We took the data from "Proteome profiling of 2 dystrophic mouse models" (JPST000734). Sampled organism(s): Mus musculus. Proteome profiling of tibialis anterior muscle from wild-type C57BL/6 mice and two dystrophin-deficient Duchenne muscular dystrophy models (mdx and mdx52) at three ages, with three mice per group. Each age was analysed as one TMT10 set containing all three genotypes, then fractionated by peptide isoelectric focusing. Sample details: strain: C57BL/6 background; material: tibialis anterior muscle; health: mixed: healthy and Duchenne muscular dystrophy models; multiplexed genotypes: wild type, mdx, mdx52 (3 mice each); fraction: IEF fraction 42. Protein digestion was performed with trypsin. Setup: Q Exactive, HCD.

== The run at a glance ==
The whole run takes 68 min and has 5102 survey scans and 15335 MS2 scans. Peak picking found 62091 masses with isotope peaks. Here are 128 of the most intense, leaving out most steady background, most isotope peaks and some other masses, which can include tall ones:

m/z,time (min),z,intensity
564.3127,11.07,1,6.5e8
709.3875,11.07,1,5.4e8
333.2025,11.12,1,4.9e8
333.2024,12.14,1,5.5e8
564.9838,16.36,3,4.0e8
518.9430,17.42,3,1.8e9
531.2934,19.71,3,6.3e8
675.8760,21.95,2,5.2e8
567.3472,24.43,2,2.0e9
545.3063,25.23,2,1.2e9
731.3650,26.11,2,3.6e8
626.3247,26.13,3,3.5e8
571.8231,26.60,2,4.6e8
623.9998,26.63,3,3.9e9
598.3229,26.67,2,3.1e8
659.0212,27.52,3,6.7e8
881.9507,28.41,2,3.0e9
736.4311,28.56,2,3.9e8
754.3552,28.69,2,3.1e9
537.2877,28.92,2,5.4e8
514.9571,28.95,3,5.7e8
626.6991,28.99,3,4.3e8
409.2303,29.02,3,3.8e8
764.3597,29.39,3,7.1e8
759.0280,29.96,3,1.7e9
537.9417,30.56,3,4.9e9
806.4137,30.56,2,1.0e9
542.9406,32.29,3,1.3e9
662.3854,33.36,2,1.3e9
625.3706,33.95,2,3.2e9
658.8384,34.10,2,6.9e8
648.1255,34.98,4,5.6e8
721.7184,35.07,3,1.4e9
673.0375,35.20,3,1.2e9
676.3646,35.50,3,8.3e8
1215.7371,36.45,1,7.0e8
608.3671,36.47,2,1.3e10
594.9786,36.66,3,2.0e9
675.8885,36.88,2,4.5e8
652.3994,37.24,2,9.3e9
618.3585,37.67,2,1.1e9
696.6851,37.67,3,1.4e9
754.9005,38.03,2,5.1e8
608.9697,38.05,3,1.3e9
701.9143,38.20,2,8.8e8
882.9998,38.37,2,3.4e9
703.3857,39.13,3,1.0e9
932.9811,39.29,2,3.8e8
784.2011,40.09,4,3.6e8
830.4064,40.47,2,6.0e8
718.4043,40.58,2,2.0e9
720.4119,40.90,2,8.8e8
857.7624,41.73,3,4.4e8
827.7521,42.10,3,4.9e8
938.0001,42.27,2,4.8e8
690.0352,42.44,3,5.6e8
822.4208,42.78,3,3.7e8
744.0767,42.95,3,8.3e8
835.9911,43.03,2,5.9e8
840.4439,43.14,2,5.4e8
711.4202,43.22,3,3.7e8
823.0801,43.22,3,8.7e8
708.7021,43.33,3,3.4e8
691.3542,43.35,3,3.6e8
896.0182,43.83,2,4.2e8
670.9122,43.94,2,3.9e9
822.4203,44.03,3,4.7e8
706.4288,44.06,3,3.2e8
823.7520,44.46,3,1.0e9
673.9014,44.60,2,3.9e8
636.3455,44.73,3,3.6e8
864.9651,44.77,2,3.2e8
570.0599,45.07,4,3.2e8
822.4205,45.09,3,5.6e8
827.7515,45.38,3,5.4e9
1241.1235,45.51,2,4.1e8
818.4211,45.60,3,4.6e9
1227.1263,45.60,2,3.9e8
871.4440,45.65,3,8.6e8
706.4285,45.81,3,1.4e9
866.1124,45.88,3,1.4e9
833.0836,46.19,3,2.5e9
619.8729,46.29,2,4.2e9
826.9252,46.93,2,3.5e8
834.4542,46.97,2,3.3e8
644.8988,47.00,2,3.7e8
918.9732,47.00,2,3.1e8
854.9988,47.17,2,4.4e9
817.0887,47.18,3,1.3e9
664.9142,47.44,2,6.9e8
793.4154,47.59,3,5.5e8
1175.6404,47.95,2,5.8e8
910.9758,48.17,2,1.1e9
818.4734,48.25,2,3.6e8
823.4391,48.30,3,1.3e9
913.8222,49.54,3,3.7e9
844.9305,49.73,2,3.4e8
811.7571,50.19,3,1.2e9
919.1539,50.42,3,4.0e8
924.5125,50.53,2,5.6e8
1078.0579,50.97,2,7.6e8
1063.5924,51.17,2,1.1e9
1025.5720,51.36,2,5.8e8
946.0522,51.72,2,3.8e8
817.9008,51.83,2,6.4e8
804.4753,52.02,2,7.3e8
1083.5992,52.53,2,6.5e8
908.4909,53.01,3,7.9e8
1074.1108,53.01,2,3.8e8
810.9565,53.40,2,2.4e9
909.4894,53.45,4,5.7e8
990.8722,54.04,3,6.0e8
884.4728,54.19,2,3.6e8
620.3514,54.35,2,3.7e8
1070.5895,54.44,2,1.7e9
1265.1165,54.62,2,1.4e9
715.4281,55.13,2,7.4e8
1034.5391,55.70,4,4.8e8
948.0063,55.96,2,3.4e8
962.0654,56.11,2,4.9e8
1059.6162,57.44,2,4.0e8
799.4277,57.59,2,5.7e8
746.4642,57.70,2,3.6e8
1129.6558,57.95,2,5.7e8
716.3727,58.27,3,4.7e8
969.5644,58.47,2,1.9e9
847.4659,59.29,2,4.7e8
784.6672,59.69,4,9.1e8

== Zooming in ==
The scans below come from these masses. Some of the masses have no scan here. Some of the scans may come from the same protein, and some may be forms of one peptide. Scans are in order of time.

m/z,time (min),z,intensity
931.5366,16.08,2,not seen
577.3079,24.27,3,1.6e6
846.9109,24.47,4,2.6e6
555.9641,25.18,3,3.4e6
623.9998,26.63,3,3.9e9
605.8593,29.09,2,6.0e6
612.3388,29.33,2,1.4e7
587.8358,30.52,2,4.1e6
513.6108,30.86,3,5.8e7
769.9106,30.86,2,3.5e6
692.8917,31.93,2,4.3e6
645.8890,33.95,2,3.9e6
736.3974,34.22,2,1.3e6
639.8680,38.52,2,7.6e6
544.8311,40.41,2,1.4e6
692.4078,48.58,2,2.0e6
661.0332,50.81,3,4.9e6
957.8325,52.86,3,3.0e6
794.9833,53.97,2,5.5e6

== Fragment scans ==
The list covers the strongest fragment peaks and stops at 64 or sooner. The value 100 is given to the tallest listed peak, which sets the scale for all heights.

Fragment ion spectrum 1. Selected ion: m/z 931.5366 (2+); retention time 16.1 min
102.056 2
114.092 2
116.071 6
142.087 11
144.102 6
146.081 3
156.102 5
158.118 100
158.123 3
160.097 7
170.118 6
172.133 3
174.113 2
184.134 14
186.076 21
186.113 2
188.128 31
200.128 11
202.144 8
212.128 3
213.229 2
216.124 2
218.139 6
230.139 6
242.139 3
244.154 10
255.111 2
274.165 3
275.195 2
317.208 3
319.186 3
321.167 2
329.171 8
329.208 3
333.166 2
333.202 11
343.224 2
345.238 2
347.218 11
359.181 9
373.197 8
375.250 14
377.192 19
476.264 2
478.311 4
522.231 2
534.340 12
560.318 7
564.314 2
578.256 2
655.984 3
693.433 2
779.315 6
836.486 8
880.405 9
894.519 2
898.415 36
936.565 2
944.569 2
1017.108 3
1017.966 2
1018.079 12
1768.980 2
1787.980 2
Plausible peptides: no reliable match

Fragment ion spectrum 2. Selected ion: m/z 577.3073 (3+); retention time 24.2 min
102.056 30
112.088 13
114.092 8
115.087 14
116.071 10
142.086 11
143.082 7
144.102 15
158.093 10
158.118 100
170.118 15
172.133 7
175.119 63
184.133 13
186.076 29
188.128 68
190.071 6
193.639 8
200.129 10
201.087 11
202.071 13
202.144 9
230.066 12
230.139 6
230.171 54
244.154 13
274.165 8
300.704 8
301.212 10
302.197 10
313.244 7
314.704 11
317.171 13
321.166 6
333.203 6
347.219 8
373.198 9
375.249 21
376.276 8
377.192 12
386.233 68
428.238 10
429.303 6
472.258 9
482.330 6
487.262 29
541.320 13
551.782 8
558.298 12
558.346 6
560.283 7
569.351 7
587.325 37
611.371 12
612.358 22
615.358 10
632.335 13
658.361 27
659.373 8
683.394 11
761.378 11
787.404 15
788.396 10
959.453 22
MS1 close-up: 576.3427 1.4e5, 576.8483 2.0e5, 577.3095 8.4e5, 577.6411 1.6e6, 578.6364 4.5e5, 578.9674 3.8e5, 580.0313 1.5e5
Plausible peptides: {"(tmt)-EK(succ)AEGDAAALNRR": 0.90}
Protein: Tropomyosin alpha-4 chain (Tpm4, Q6IRU2)
What each peak is:
- 175.119: y1
- 558.346: y4
- 386.233: y7^2+
- 472.258: y9^2+
- 587.325: b2
- 658.361: b3
- 787.404: b4
- 959.453: b6
- 158.093: y1-NH3
- 428.238: y3-NH3
- 541.320: y4-NH3
- 612.358: y5-NH3
- 683.394: y6-NH3
- 102.056: imm. E
- 112.088: imm. R-NH3
- 230.171: whole tag

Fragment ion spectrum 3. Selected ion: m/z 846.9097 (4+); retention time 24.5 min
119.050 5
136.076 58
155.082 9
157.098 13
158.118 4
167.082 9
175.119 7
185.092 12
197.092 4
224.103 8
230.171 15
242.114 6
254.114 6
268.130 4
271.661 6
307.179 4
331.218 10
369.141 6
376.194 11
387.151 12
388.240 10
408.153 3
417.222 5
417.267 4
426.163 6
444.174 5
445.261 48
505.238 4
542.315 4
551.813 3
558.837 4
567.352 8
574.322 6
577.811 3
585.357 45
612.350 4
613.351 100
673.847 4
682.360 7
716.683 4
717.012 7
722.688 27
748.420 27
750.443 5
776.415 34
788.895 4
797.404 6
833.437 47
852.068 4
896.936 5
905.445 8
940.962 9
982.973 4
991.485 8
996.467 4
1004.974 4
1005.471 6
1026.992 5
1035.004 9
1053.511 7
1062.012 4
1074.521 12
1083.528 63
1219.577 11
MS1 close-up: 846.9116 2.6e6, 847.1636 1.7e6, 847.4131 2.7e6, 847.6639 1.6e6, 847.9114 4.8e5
Plausible peptides: {"(tmt)-TGGPAYGPSSDPSTASETESEK(tmt)REESNR": 0.99}
Protein: FMR1 autosomal homolog 2 (Fxr2, A0A991EKZ2)
What each peak is:
- 175.119: y1
- 376.194: y3
- 505.238: y4
- 574.322: y7^2+
- 682.360: y9^2+
- 797.404: y11^2+
- 905.445: y13^2+
- 940.962: y14^2+
- 991.485: y15^2+
- 1035.004: y16^2+
- 1083.528: y17^2+
- 722.688: y17^3+
- 331.218: b1
- 388.240: b2
- 445.261: b3
- 542.315: b4
- 613.351: b5
- 776.415: b6
- 833.437: b7
- 1219.577: b11
- 673.847: y9-NH3^2+
- 788.895: y11-NH3^2+
- 896.936: y13-NH3^2+
- 982.973: y15-NH3^2+
- 1074.521: y17-H2O^2+
- 417.267: a3
- 585.357: a5
- 748.420: a6
- 155.082: int(GP)
- 157.098: int(PS-CO)
- 167.082: int(PS-H2O)
- 185.092: int(PS)
- 224.103: int(GPS-H2O)
- 242.114: int(GPS)
- 387.151: int(PSSD)
- 136.076: imm. Y
- 230.171: whole tag

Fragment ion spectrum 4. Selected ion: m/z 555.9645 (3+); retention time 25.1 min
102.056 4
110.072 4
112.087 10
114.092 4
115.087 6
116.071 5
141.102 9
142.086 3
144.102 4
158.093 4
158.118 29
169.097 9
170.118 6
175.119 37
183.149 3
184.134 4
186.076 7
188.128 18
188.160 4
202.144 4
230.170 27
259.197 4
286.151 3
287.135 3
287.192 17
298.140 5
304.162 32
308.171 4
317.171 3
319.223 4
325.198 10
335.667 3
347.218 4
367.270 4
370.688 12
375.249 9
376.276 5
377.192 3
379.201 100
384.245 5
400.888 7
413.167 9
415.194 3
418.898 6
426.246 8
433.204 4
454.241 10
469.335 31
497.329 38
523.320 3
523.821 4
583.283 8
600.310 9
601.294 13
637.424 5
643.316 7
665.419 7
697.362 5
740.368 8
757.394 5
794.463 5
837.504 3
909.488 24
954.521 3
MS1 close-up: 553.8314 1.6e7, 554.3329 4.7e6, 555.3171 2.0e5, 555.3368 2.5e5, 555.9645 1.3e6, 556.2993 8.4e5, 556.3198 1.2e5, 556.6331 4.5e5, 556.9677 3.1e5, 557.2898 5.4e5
Plausible peptides: {"(tmt)-GPLPAEDPAREER": 0.99}
Protein: Plectin (Plec, Q9QXS1)
What each peak is:
- 175.119: y1
- 304.162: y2
- 433.204: y3
- 757.394: y6
- 379.201: y6^2+
- 287.192: b1
- 384.245: b2
- 497.329: b3
- 665.419: b5
- 794.463: b6
- 909.488: b7
- 158.093: y1-NH3
- 286.151: y2-H2O
- 287.135: y2-NH3
- 415.194: y3-H2O
- 643.316: y5-NH3
- 740.368: y6-NH3
- 370.688: y6-NH3^2+
- 259.197: a1
- 469.335: a3
- 637.424: a5
- 141.102: int(PA-CO)
- 169.097: int(PA)
- 298.140: int(PAE)
- 325.198: int(PAR)
- 413.167: int(PAED)
- 454.241: int(PARE)
- 583.283: int(PAREE)
- 102.056: imm. E
- 112.087: imm. R-NH3
- 230.170: whole tag

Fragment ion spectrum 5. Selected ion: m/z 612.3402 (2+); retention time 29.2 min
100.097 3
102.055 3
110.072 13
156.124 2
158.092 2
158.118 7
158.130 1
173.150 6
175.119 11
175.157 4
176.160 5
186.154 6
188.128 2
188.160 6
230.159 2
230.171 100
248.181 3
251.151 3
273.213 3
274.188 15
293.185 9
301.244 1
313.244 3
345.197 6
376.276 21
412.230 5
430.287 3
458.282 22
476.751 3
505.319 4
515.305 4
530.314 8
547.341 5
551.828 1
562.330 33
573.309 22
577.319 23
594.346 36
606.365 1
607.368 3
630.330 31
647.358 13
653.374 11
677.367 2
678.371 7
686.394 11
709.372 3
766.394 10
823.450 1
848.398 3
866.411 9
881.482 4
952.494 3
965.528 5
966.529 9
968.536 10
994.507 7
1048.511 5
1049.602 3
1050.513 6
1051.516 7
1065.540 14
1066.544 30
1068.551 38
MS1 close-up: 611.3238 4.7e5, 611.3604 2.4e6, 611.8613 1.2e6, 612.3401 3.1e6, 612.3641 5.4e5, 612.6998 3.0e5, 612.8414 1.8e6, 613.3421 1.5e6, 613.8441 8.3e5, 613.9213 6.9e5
Plausible peptides: unassigned

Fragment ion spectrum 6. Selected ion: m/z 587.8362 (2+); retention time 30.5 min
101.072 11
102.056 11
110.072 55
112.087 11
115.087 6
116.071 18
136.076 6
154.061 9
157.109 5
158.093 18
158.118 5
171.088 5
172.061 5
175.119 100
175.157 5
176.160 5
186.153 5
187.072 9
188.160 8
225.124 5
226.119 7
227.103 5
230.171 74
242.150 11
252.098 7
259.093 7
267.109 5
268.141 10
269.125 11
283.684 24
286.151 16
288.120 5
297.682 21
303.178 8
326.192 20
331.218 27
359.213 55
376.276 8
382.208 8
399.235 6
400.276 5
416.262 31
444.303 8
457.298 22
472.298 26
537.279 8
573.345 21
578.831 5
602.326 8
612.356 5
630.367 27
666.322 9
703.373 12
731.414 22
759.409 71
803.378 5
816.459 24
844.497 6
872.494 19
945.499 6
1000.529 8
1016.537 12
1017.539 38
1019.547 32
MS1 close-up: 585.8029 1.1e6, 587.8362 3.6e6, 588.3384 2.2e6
Plausible peptides: {"(tmt)-ELTGELQR": 0.99}
Protein: E3 ubiquitin-protein ligase TRIM32 (Trim32, Q8CH72)
What each peak is:
- 175.119: y1
- 303.178: y2
- 416.262: y3
- 602.326: y5
- 703.373: y6
- 816.459: y7
- 359.213: b1
- 472.298: b2
- 573.345: b3
- 630.367: b4
- 759.409: b5
- 872.494: b6
- 157.109: y1-H2O
- 158.093: y1-NH3
- 286.151: y2-NH3
- 399.235: y3-NH3
- 612.356: b4-H2O
- 331.218: a1
- 444.303: a2
- 731.414: a5
- 844.497: a6
- 578.831: parent-H2O^2+
- 187.072: int(GE)
- 242.150: int(LQ)
- 288.120: int(TGE)
- 101.072: imm. Q
- 102.056: imm. E
- 112.087: imm. R-NH3
- 230.171: whole tag

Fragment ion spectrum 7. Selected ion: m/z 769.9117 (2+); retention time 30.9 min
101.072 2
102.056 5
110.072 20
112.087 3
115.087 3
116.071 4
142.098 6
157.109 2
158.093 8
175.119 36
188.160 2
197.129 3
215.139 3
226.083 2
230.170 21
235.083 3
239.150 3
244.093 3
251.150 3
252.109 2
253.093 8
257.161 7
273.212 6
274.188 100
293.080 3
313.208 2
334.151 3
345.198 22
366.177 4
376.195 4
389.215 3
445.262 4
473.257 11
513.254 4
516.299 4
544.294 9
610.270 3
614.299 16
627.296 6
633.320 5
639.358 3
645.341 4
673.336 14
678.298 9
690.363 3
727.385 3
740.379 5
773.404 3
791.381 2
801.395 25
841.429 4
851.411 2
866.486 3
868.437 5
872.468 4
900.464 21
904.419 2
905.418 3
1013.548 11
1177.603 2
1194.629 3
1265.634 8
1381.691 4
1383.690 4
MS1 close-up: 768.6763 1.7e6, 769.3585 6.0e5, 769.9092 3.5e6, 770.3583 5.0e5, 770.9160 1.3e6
Plausible peptides: {"(tmt)-DQAEQVLHDVR": 0.99}
Protein: Trifunctional purine biosynthetic protein adenosine-3 (Gart, Q64737)
What each peak is:
- 175.119: y1
- 274.188: y2
- 389.215: y3
- 639.358: y5
- 866.486: y7
- 1194.629: y10
- 345.198: b1
- 473.257: b2
- 544.294: b3
- 673.336: b4
- 801.395: b5
- 900.464: b6
- 1013.548: b7
- 1265.634: b9
- 633.320: b9^2+
- 157.109: y1-H2O
- 158.093: y1-NH3
- 257.161: y2-NH3
- 1177.603: y10-NH3
- 445.262: a2
- 516.299: a3
- 645.341: a4
- 773.404: a5
- 872.468: a6
- 251.150: int(LH)
- 253.093: int(HD)
- 366.177: int(LHD)
- 101.072: imm. Q
- 102.056: imm. E
- 110.072: imm. H
- 112.087: imm. R-NH3
- 230.170: whole tag

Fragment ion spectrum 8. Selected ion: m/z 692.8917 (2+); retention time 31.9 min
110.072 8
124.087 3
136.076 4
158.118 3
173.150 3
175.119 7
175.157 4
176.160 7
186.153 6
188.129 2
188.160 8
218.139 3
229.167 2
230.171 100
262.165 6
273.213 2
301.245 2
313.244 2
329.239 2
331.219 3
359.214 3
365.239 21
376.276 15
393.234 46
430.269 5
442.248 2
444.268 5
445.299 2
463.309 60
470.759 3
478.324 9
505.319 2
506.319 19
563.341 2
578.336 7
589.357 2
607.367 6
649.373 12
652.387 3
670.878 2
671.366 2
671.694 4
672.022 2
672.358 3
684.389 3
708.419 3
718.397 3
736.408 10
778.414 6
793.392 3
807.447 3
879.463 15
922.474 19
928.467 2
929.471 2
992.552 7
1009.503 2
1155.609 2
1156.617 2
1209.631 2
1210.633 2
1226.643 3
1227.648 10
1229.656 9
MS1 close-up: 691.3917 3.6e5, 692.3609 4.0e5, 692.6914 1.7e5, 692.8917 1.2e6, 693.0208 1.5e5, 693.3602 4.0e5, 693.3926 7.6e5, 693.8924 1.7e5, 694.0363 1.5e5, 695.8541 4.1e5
Plausible peptides: {"(tmt)-YITEADSK(tmt)": 0.99}
Protein: Rho GTPase-activating protein 5 (Arhgap5, P97393)
What each peak is:
- 376.276: y1
- 463.309: y2
- 578.336: y3
- 649.373: y4
- 778.414: y5
- 879.463: y6
- 992.552: y7
- 393.234: b1
- 506.319: b2
- 607.367: b3
- 736.408: b4
- 807.447: b5
- 922.474: b6
- 1009.503: b7
- 445.299: y2-H2O
- 589.357: b3-H2O
- 718.397: b4-H2O
- 365.239: a1
- 478.324: a2
- 708.419: a4
- 136.076: imm. Y
- 230.171: whole tag

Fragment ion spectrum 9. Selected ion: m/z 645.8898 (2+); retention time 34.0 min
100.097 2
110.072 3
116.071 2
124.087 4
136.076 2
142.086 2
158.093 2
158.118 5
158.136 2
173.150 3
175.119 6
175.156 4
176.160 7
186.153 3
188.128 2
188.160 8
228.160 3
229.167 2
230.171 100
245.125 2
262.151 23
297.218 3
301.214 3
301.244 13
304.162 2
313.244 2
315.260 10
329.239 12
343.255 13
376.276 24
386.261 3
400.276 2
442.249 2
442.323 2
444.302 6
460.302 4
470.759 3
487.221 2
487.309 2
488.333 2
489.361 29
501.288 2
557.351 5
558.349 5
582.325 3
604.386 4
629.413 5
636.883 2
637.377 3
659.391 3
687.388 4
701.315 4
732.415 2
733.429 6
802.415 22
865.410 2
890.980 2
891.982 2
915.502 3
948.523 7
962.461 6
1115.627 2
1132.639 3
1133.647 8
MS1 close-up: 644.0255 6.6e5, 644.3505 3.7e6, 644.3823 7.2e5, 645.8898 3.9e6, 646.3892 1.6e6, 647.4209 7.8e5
Plausible peptides: {"(tmt)-LTNEDIK(tmt)": 0.90, "(tmt)-LNTEDIK(tmt)": 0.05}
More than one sequence is compatible with the scan.
Protein: CDKN2A-interacting protein (Cdkn2aip, Q8BI72)
What each peak is (top candidate):
- 376.276: y1
- 489.361: y2
- 604.386: y3
- 733.429: y4
- 948.523: y6
- 343.255: b1
- 444.302: b2
- 558.349: b3
- 687.388: b4
- 802.415: b5
- 915.502: b6
- 315.260: a1
- 659.391: a4
- 636.883: parent-H2O^2+
- 637.377: parent-NH3^2+
- 230.171: whole tag

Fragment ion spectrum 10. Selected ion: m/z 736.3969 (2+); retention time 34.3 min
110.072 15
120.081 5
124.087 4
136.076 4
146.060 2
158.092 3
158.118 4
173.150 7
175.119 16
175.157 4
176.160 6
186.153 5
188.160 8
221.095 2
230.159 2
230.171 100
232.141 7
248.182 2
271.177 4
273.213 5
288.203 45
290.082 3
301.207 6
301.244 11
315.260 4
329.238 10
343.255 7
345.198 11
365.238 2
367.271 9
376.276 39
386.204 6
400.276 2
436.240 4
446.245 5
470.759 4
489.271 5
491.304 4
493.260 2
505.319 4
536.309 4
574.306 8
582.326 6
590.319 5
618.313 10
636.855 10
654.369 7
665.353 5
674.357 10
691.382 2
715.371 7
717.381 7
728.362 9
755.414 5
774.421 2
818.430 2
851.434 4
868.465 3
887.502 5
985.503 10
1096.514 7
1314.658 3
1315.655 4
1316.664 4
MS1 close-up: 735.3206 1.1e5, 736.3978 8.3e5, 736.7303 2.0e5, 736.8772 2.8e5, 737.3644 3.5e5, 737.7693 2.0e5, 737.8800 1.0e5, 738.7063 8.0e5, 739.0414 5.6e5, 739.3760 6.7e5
Plausible peptides: {"(tmt)-VC(cam)EVTYDK(tmt)": 0.99}
Protein: Protein tyrosine phosphatase type IVA 3 (Ptp4a3, Q9D658)
What each peak is:
- 376.276: y1
- 491.304: y2
- 654.369: y3
- 755.414: y4
- 329.238: b1
- 489.271: b2
- 618.313: b3
- 717.381: b4
- 818.430: b5
- 1096.514: b7
- 301.244: a1
- 590.319: a3
- 136.076: imm. Y
- 230.171: whole tag

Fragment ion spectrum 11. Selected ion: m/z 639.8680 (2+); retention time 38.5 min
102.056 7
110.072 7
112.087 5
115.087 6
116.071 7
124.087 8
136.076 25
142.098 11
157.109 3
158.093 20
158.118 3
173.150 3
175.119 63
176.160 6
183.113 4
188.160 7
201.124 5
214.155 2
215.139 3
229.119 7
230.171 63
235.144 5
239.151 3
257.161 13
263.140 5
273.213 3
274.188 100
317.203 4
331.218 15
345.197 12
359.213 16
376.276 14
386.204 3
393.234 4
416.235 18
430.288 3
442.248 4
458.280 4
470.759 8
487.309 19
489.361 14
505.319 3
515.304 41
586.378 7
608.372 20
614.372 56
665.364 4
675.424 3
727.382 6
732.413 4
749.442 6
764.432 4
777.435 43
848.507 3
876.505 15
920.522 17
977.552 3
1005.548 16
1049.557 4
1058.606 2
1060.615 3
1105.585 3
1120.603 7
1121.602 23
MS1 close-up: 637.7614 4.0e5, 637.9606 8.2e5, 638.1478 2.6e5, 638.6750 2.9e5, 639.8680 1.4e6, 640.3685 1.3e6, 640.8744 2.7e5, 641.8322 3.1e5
Plausible peptides: {"(tmt)-EGVVYVEVR": 0.99}
Protein: Adenosine deaminase (Ada, P03958)
What each peak is:
- 175.119: y1
- 274.188: y2
- 665.364: y5
- 764.432: y6
- 920.522: y8
- 359.213: b1
- 416.235: b2
- 515.304: b3
- 614.372: b4
- 777.435: b5
- 876.505: b6
- 1005.548: b7
- 157.109: y1-H2O
- 158.093: y1-NH3
- 257.161: y2-NH3
- 386.204: y3-NH3
- 331.218: a1
- 487.309: a3
- 586.378: a4
- 749.442: a5
- 848.507: a6
- 977.552: a7
- 201.124: int(VE-CO)
- 229.119: int(VE)
- 235.144: int(VY-CO)
- 263.140: int(VY)
- 102.056: imm. E
- 112.087: imm. R-NH3
- 136.076: imm. Y
- 230.171: whole tag

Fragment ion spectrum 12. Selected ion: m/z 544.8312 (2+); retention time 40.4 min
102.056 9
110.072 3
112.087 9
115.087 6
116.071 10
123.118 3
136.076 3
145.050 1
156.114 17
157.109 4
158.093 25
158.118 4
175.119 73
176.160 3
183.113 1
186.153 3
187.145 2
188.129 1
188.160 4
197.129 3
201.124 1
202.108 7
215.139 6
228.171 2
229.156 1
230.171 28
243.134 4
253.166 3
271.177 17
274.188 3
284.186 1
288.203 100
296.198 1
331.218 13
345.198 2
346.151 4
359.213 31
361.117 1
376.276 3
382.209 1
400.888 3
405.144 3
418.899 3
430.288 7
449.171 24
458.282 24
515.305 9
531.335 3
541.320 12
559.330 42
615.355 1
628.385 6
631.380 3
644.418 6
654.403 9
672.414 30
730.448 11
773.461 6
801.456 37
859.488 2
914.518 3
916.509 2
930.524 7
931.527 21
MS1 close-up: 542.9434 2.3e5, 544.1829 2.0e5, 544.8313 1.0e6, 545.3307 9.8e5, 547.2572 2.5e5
Plausible peptides: {"(tmt)-EVTLELR": 0.98}
Protein: Tyrosine-protein kinase receptor UFO (Axl, Q00993)
What each peak is:
- 175.119: y1
- 288.203: y2
- 631.380: y5
- 730.448: y6
- 359.213: b1
- 458.282: b2
- 559.330: b3
- 672.414: b4
- 801.456: b5
- 157.109: y1-H2O
- 158.093: y1-NH3
- 271.177: y2-NH3
- 541.320: b3-H2O
- 654.403: b4-H2O
- 331.218: a1
- 430.288: a2
- 531.335: a3
- 644.418: a4
- 773.461: a5
- 183.113: int(VT-H2O)
- 187.145: int(TL-CO)
- 197.129: int(TL-H2O)
- 201.124: int(VT)
- 215.139: int(TL)
- 243.134: int(LE)
- 102.056: imm. E
- 112.087: imm. R-NH3
- 230.171: whole tag

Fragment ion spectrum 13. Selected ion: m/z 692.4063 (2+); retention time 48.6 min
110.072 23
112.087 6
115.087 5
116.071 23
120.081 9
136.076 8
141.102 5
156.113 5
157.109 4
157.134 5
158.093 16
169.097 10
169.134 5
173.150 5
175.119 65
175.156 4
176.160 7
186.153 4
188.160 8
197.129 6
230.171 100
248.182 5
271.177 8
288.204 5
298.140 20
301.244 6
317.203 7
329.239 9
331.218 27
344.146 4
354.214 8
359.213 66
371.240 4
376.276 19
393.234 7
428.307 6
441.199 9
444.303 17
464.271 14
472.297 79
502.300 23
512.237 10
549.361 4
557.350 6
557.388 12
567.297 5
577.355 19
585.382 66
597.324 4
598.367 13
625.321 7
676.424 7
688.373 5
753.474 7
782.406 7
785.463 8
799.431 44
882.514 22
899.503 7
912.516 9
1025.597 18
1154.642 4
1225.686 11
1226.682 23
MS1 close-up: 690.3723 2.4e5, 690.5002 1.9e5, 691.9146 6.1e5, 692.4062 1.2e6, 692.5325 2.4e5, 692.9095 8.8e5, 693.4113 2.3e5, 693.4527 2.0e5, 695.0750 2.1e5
Plausible peptides: {"(tmt)-ELIPAEE(me)ALR": 0.90}
Protein: Plectin (Plec, Q9QXS1)
What each peak is:
- 175.119: y1
- 288.204: y2
- 502.300: y4
- 799.431: y7
- 912.516: y8
- 1025.597: y9
- 359.213: b1
- 472.297: b2
- 585.382: b3
- 753.474: b5
- 882.514: b6
- 157.109: y1-H2O
- 158.093: y1-NH3
- 271.177: y2-NH3
- 782.406: y7-NH3
- 331.218: a1
- 444.303: a2
- 557.388: a3
- 141.102: int(PA-CO)
- 169.097: int(PA)
- 298.140: int(PAE)
- 344.146: int(AEE(me))
- 441.199: int(PAEE(me))
- 512.237: int(PAEE(me)A)
- 625.321: int(PAEE(me)AL)
- 112.087: imm. R-NH3
- 230.171: whole tag

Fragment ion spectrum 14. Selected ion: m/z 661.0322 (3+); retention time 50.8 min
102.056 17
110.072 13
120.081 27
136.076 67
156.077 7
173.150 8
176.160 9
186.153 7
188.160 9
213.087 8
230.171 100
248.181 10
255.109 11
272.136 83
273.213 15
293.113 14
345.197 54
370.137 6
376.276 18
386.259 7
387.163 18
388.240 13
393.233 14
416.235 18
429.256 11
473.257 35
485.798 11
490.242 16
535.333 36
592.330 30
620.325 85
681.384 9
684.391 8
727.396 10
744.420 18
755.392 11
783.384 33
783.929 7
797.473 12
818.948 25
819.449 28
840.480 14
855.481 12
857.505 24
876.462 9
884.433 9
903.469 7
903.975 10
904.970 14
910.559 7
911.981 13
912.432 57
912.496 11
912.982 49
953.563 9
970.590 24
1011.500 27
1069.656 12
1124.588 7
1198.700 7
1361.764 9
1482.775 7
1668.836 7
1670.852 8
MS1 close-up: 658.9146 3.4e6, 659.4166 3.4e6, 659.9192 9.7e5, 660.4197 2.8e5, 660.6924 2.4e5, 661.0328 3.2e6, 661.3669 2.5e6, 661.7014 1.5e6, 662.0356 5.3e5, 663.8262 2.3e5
Plausible peptides: {"(tmt)-DAGFYEVILK(tmt)DD(-h2o)R": 0.85}
Protein: Myomesin-1 (Myom1, Q62234)
What each peak is:
- 272.136: y2
- 387.163: y3
- 744.420: y4
- 857.505: y5
- 429.256: y5^2+
- 970.590: y6
- 485.798: y6^2+
- 1069.656: y7
- 535.333: y7^2+
- 1198.700: y8
- 1361.764: y9
- 681.384: y9^2+
- 818.948: y12^2+
- 345.197: b1
- 416.235: b2
- 473.257: b3
- 620.325: b4
- 783.384: b5
- 912.432: b6
- 1011.500: b7
- 1124.588: b8
- 855.481: b11^2+
- 255.109: y2-NH3
- 370.137: y3-NH3
- 727.396: y4-NH3
- 840.480: y5-NH3
- 953.563: y6-NH3
- 388.240: a2
- 592.330: a4
- 755.392: a5
- 884.433: a6
- 293.113: int(YE)
- 102.056: imm. E
- 120.081: imm. F
- 136.076: imm. Y
- 230.171: whole tag
- 819.449: y12^2+ 13C

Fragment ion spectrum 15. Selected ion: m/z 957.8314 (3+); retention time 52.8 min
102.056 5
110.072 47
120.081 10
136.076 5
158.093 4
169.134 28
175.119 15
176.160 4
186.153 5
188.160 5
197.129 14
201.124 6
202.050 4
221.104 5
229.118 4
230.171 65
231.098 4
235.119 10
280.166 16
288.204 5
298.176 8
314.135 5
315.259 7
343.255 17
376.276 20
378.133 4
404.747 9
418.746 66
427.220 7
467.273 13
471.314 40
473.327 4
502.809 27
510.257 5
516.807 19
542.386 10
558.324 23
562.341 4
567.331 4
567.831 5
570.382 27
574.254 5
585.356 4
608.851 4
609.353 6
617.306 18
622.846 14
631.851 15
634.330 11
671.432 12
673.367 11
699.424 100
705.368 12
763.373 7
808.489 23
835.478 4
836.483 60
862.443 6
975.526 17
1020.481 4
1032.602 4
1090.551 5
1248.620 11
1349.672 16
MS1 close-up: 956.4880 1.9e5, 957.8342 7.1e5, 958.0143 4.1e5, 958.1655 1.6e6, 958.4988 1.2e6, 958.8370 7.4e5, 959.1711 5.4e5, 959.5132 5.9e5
Plausible peptides: {"(tmt)-LQVEHPVTEM(ox)ITGTDLVEW(diox)QLR": 0.85}
Protein: Methylcrotonoyl-CoA carboxylase subunit alpha, mitochondrial (Mccc1, Q99MR8)
What each peak is:
- 175.119: y1
- 288.204: y2
- 634.330: y4
- 763.373: y5
- 862.443: y6
- 975.526: y7
- 1090.551: y8
- 1248.620: y10
- 1349.672: y11
- 343.255: b1
- 471.314: b2
- 570.382: b3
- 699.424: b4
- 836.483: b5
- 418.746: b5^2+
- 467.273: b6^2+
- 1032.602: b7
- 516.807: b7^2+
- 567.331: b8^2+
- 631.851: b9^2+
- 705.368: b10^2+
- 158.093: y1-NH3
- 617.306: y4-NH3
- 558.324: b8-H2O^2+
- 622.846: b9-H2O^2+
- 315.259: a1
- 542.386: a3
- 671.432: a4
- 808.489: a5
- 169.134: int(PV-CO)
- 197.129: int(PV)
- 201.124: int(VT)
- 229.118: int(VE)
- 231.098: int(TE)
- 235.119: int(HP)
- 280.166: int(PVT-H2O)
- 298.176: int(PVT)
- 378.133: int(TEM(ox))
- 427.220: int(PVTE)
- 574.254: int(PVTEM(ox))
- 102.056: imm. E
- 110.072: imm. H
- 230.171: whole tag
- 567.831: b8^2+ 13C

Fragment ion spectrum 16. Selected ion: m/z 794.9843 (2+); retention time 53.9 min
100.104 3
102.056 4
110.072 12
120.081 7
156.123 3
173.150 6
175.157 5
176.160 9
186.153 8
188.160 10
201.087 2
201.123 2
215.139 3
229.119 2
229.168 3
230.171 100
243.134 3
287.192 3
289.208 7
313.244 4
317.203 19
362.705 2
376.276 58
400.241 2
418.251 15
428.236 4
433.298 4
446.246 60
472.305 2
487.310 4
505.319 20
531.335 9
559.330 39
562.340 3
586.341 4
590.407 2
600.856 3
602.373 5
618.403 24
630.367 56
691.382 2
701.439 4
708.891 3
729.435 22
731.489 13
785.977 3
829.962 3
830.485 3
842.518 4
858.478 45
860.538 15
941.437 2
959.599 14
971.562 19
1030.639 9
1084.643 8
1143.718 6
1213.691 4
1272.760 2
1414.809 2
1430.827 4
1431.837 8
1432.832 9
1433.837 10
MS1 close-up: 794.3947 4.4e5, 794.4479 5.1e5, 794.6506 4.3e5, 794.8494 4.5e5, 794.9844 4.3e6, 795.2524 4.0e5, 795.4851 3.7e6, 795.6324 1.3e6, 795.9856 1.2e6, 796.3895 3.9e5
Plausible peptides: {"(tmt)-SELAVEILEK(tmt)": 0.99}
Protein: Myomesin-1 (Myom1, Q62234)
What each peak is:
- 376.276: y1
- 505.319: y2
- 618.403: y3
- 731.489: y4
- 860.538: y5
- 959.599: y6
- 1030.639: y7
- 1143.718: y8
- 1272.760: y9
- 317.203: b1
- 446.246: b2
- 559.330: b3
- 630.367: b4
- 729.435: b5
- 858.478: b6
- 971.562: b7
- 1084.643: b8
- 1213.691: b9
- 487.310: y2-H2O
- 842.518: y5-H2O
- 428.236: b2-H2O
- 289.208: a1
- 418.251: a2
- 531.335: a3
- 602.373: a4
- 701.439: a5
- 830.485: a6
- 785.977: parent-H2O^2+
- 201.123: int(VE-CO)
- 215.139: int(EL-CO)
- 229.119: int(VE)
- 243.134: int(EL)
- 102.056: imm. E
- 230.171: whole tag

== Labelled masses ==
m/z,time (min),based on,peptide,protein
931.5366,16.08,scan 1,unknown,-
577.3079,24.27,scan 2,(tmt)-EK(succ)AEGDAAALNRR,Tpm4
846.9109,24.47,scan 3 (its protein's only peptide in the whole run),(tmt)-TGGPAYGPSSDPSTASETESEK(tmt)REESNR,Fxr2 (rests on one peptide)
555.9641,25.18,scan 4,(tmt)-GPLPAEDPAREER,Plec
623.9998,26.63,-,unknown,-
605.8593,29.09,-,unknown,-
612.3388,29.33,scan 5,unknown,-
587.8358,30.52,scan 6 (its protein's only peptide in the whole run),(tmt)-ELTGELQR,Trim32 (rests on one peptide)
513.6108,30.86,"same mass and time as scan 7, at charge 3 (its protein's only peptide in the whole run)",(tmt)-DQAEQVLHDVR,Gart (rests on one peptide)
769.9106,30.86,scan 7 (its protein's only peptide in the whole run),(tmt)-DQAEQVLHDVR,Gart (rests on one peptide)
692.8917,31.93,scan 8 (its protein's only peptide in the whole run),(tmt)-YITEADSK(tmt),Arhgap5 (rests on one peptide)
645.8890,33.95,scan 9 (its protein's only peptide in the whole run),(tmt)-LTNEDIK(tmt),Cdkn2aip (rests on one peptide)
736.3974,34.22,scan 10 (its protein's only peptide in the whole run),(tmt)-VC(cam)EVTYDK(tmt),Ptp4a3 (rests on one peptide)
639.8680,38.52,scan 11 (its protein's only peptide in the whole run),(tmt)-EGVVYVEVR,Ada (rests on one peptide)
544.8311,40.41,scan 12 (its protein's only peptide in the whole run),(tmt)-EVTLELR,Axl (rests on one peptide)
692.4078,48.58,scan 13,(tmt)-ELIPAEE(me)ALR,Plec
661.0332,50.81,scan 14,(tmt)-DAGFYEVILK(tmt)DD(-h2o)R,Myom1
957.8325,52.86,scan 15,(tmt)-LQVEHPVTEM(ox)ITGTDLVEW(diox)QLR,Mccc1
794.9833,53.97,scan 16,(tmt)-SELAVEILEK(tmt),Myom1

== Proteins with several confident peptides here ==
- Scans 4 and 13: 2 peptides of Plectin (Plec, Q9QXS1). These scans cover residues 131-143 and 3933-3942 of its 4691 residues.
- Scans 14 and 16: 2 peptides of Myomesin-1 (Myom1, Q62234). These scans cover residues 1230-1239 and 1404-1416 of its 1667 residues.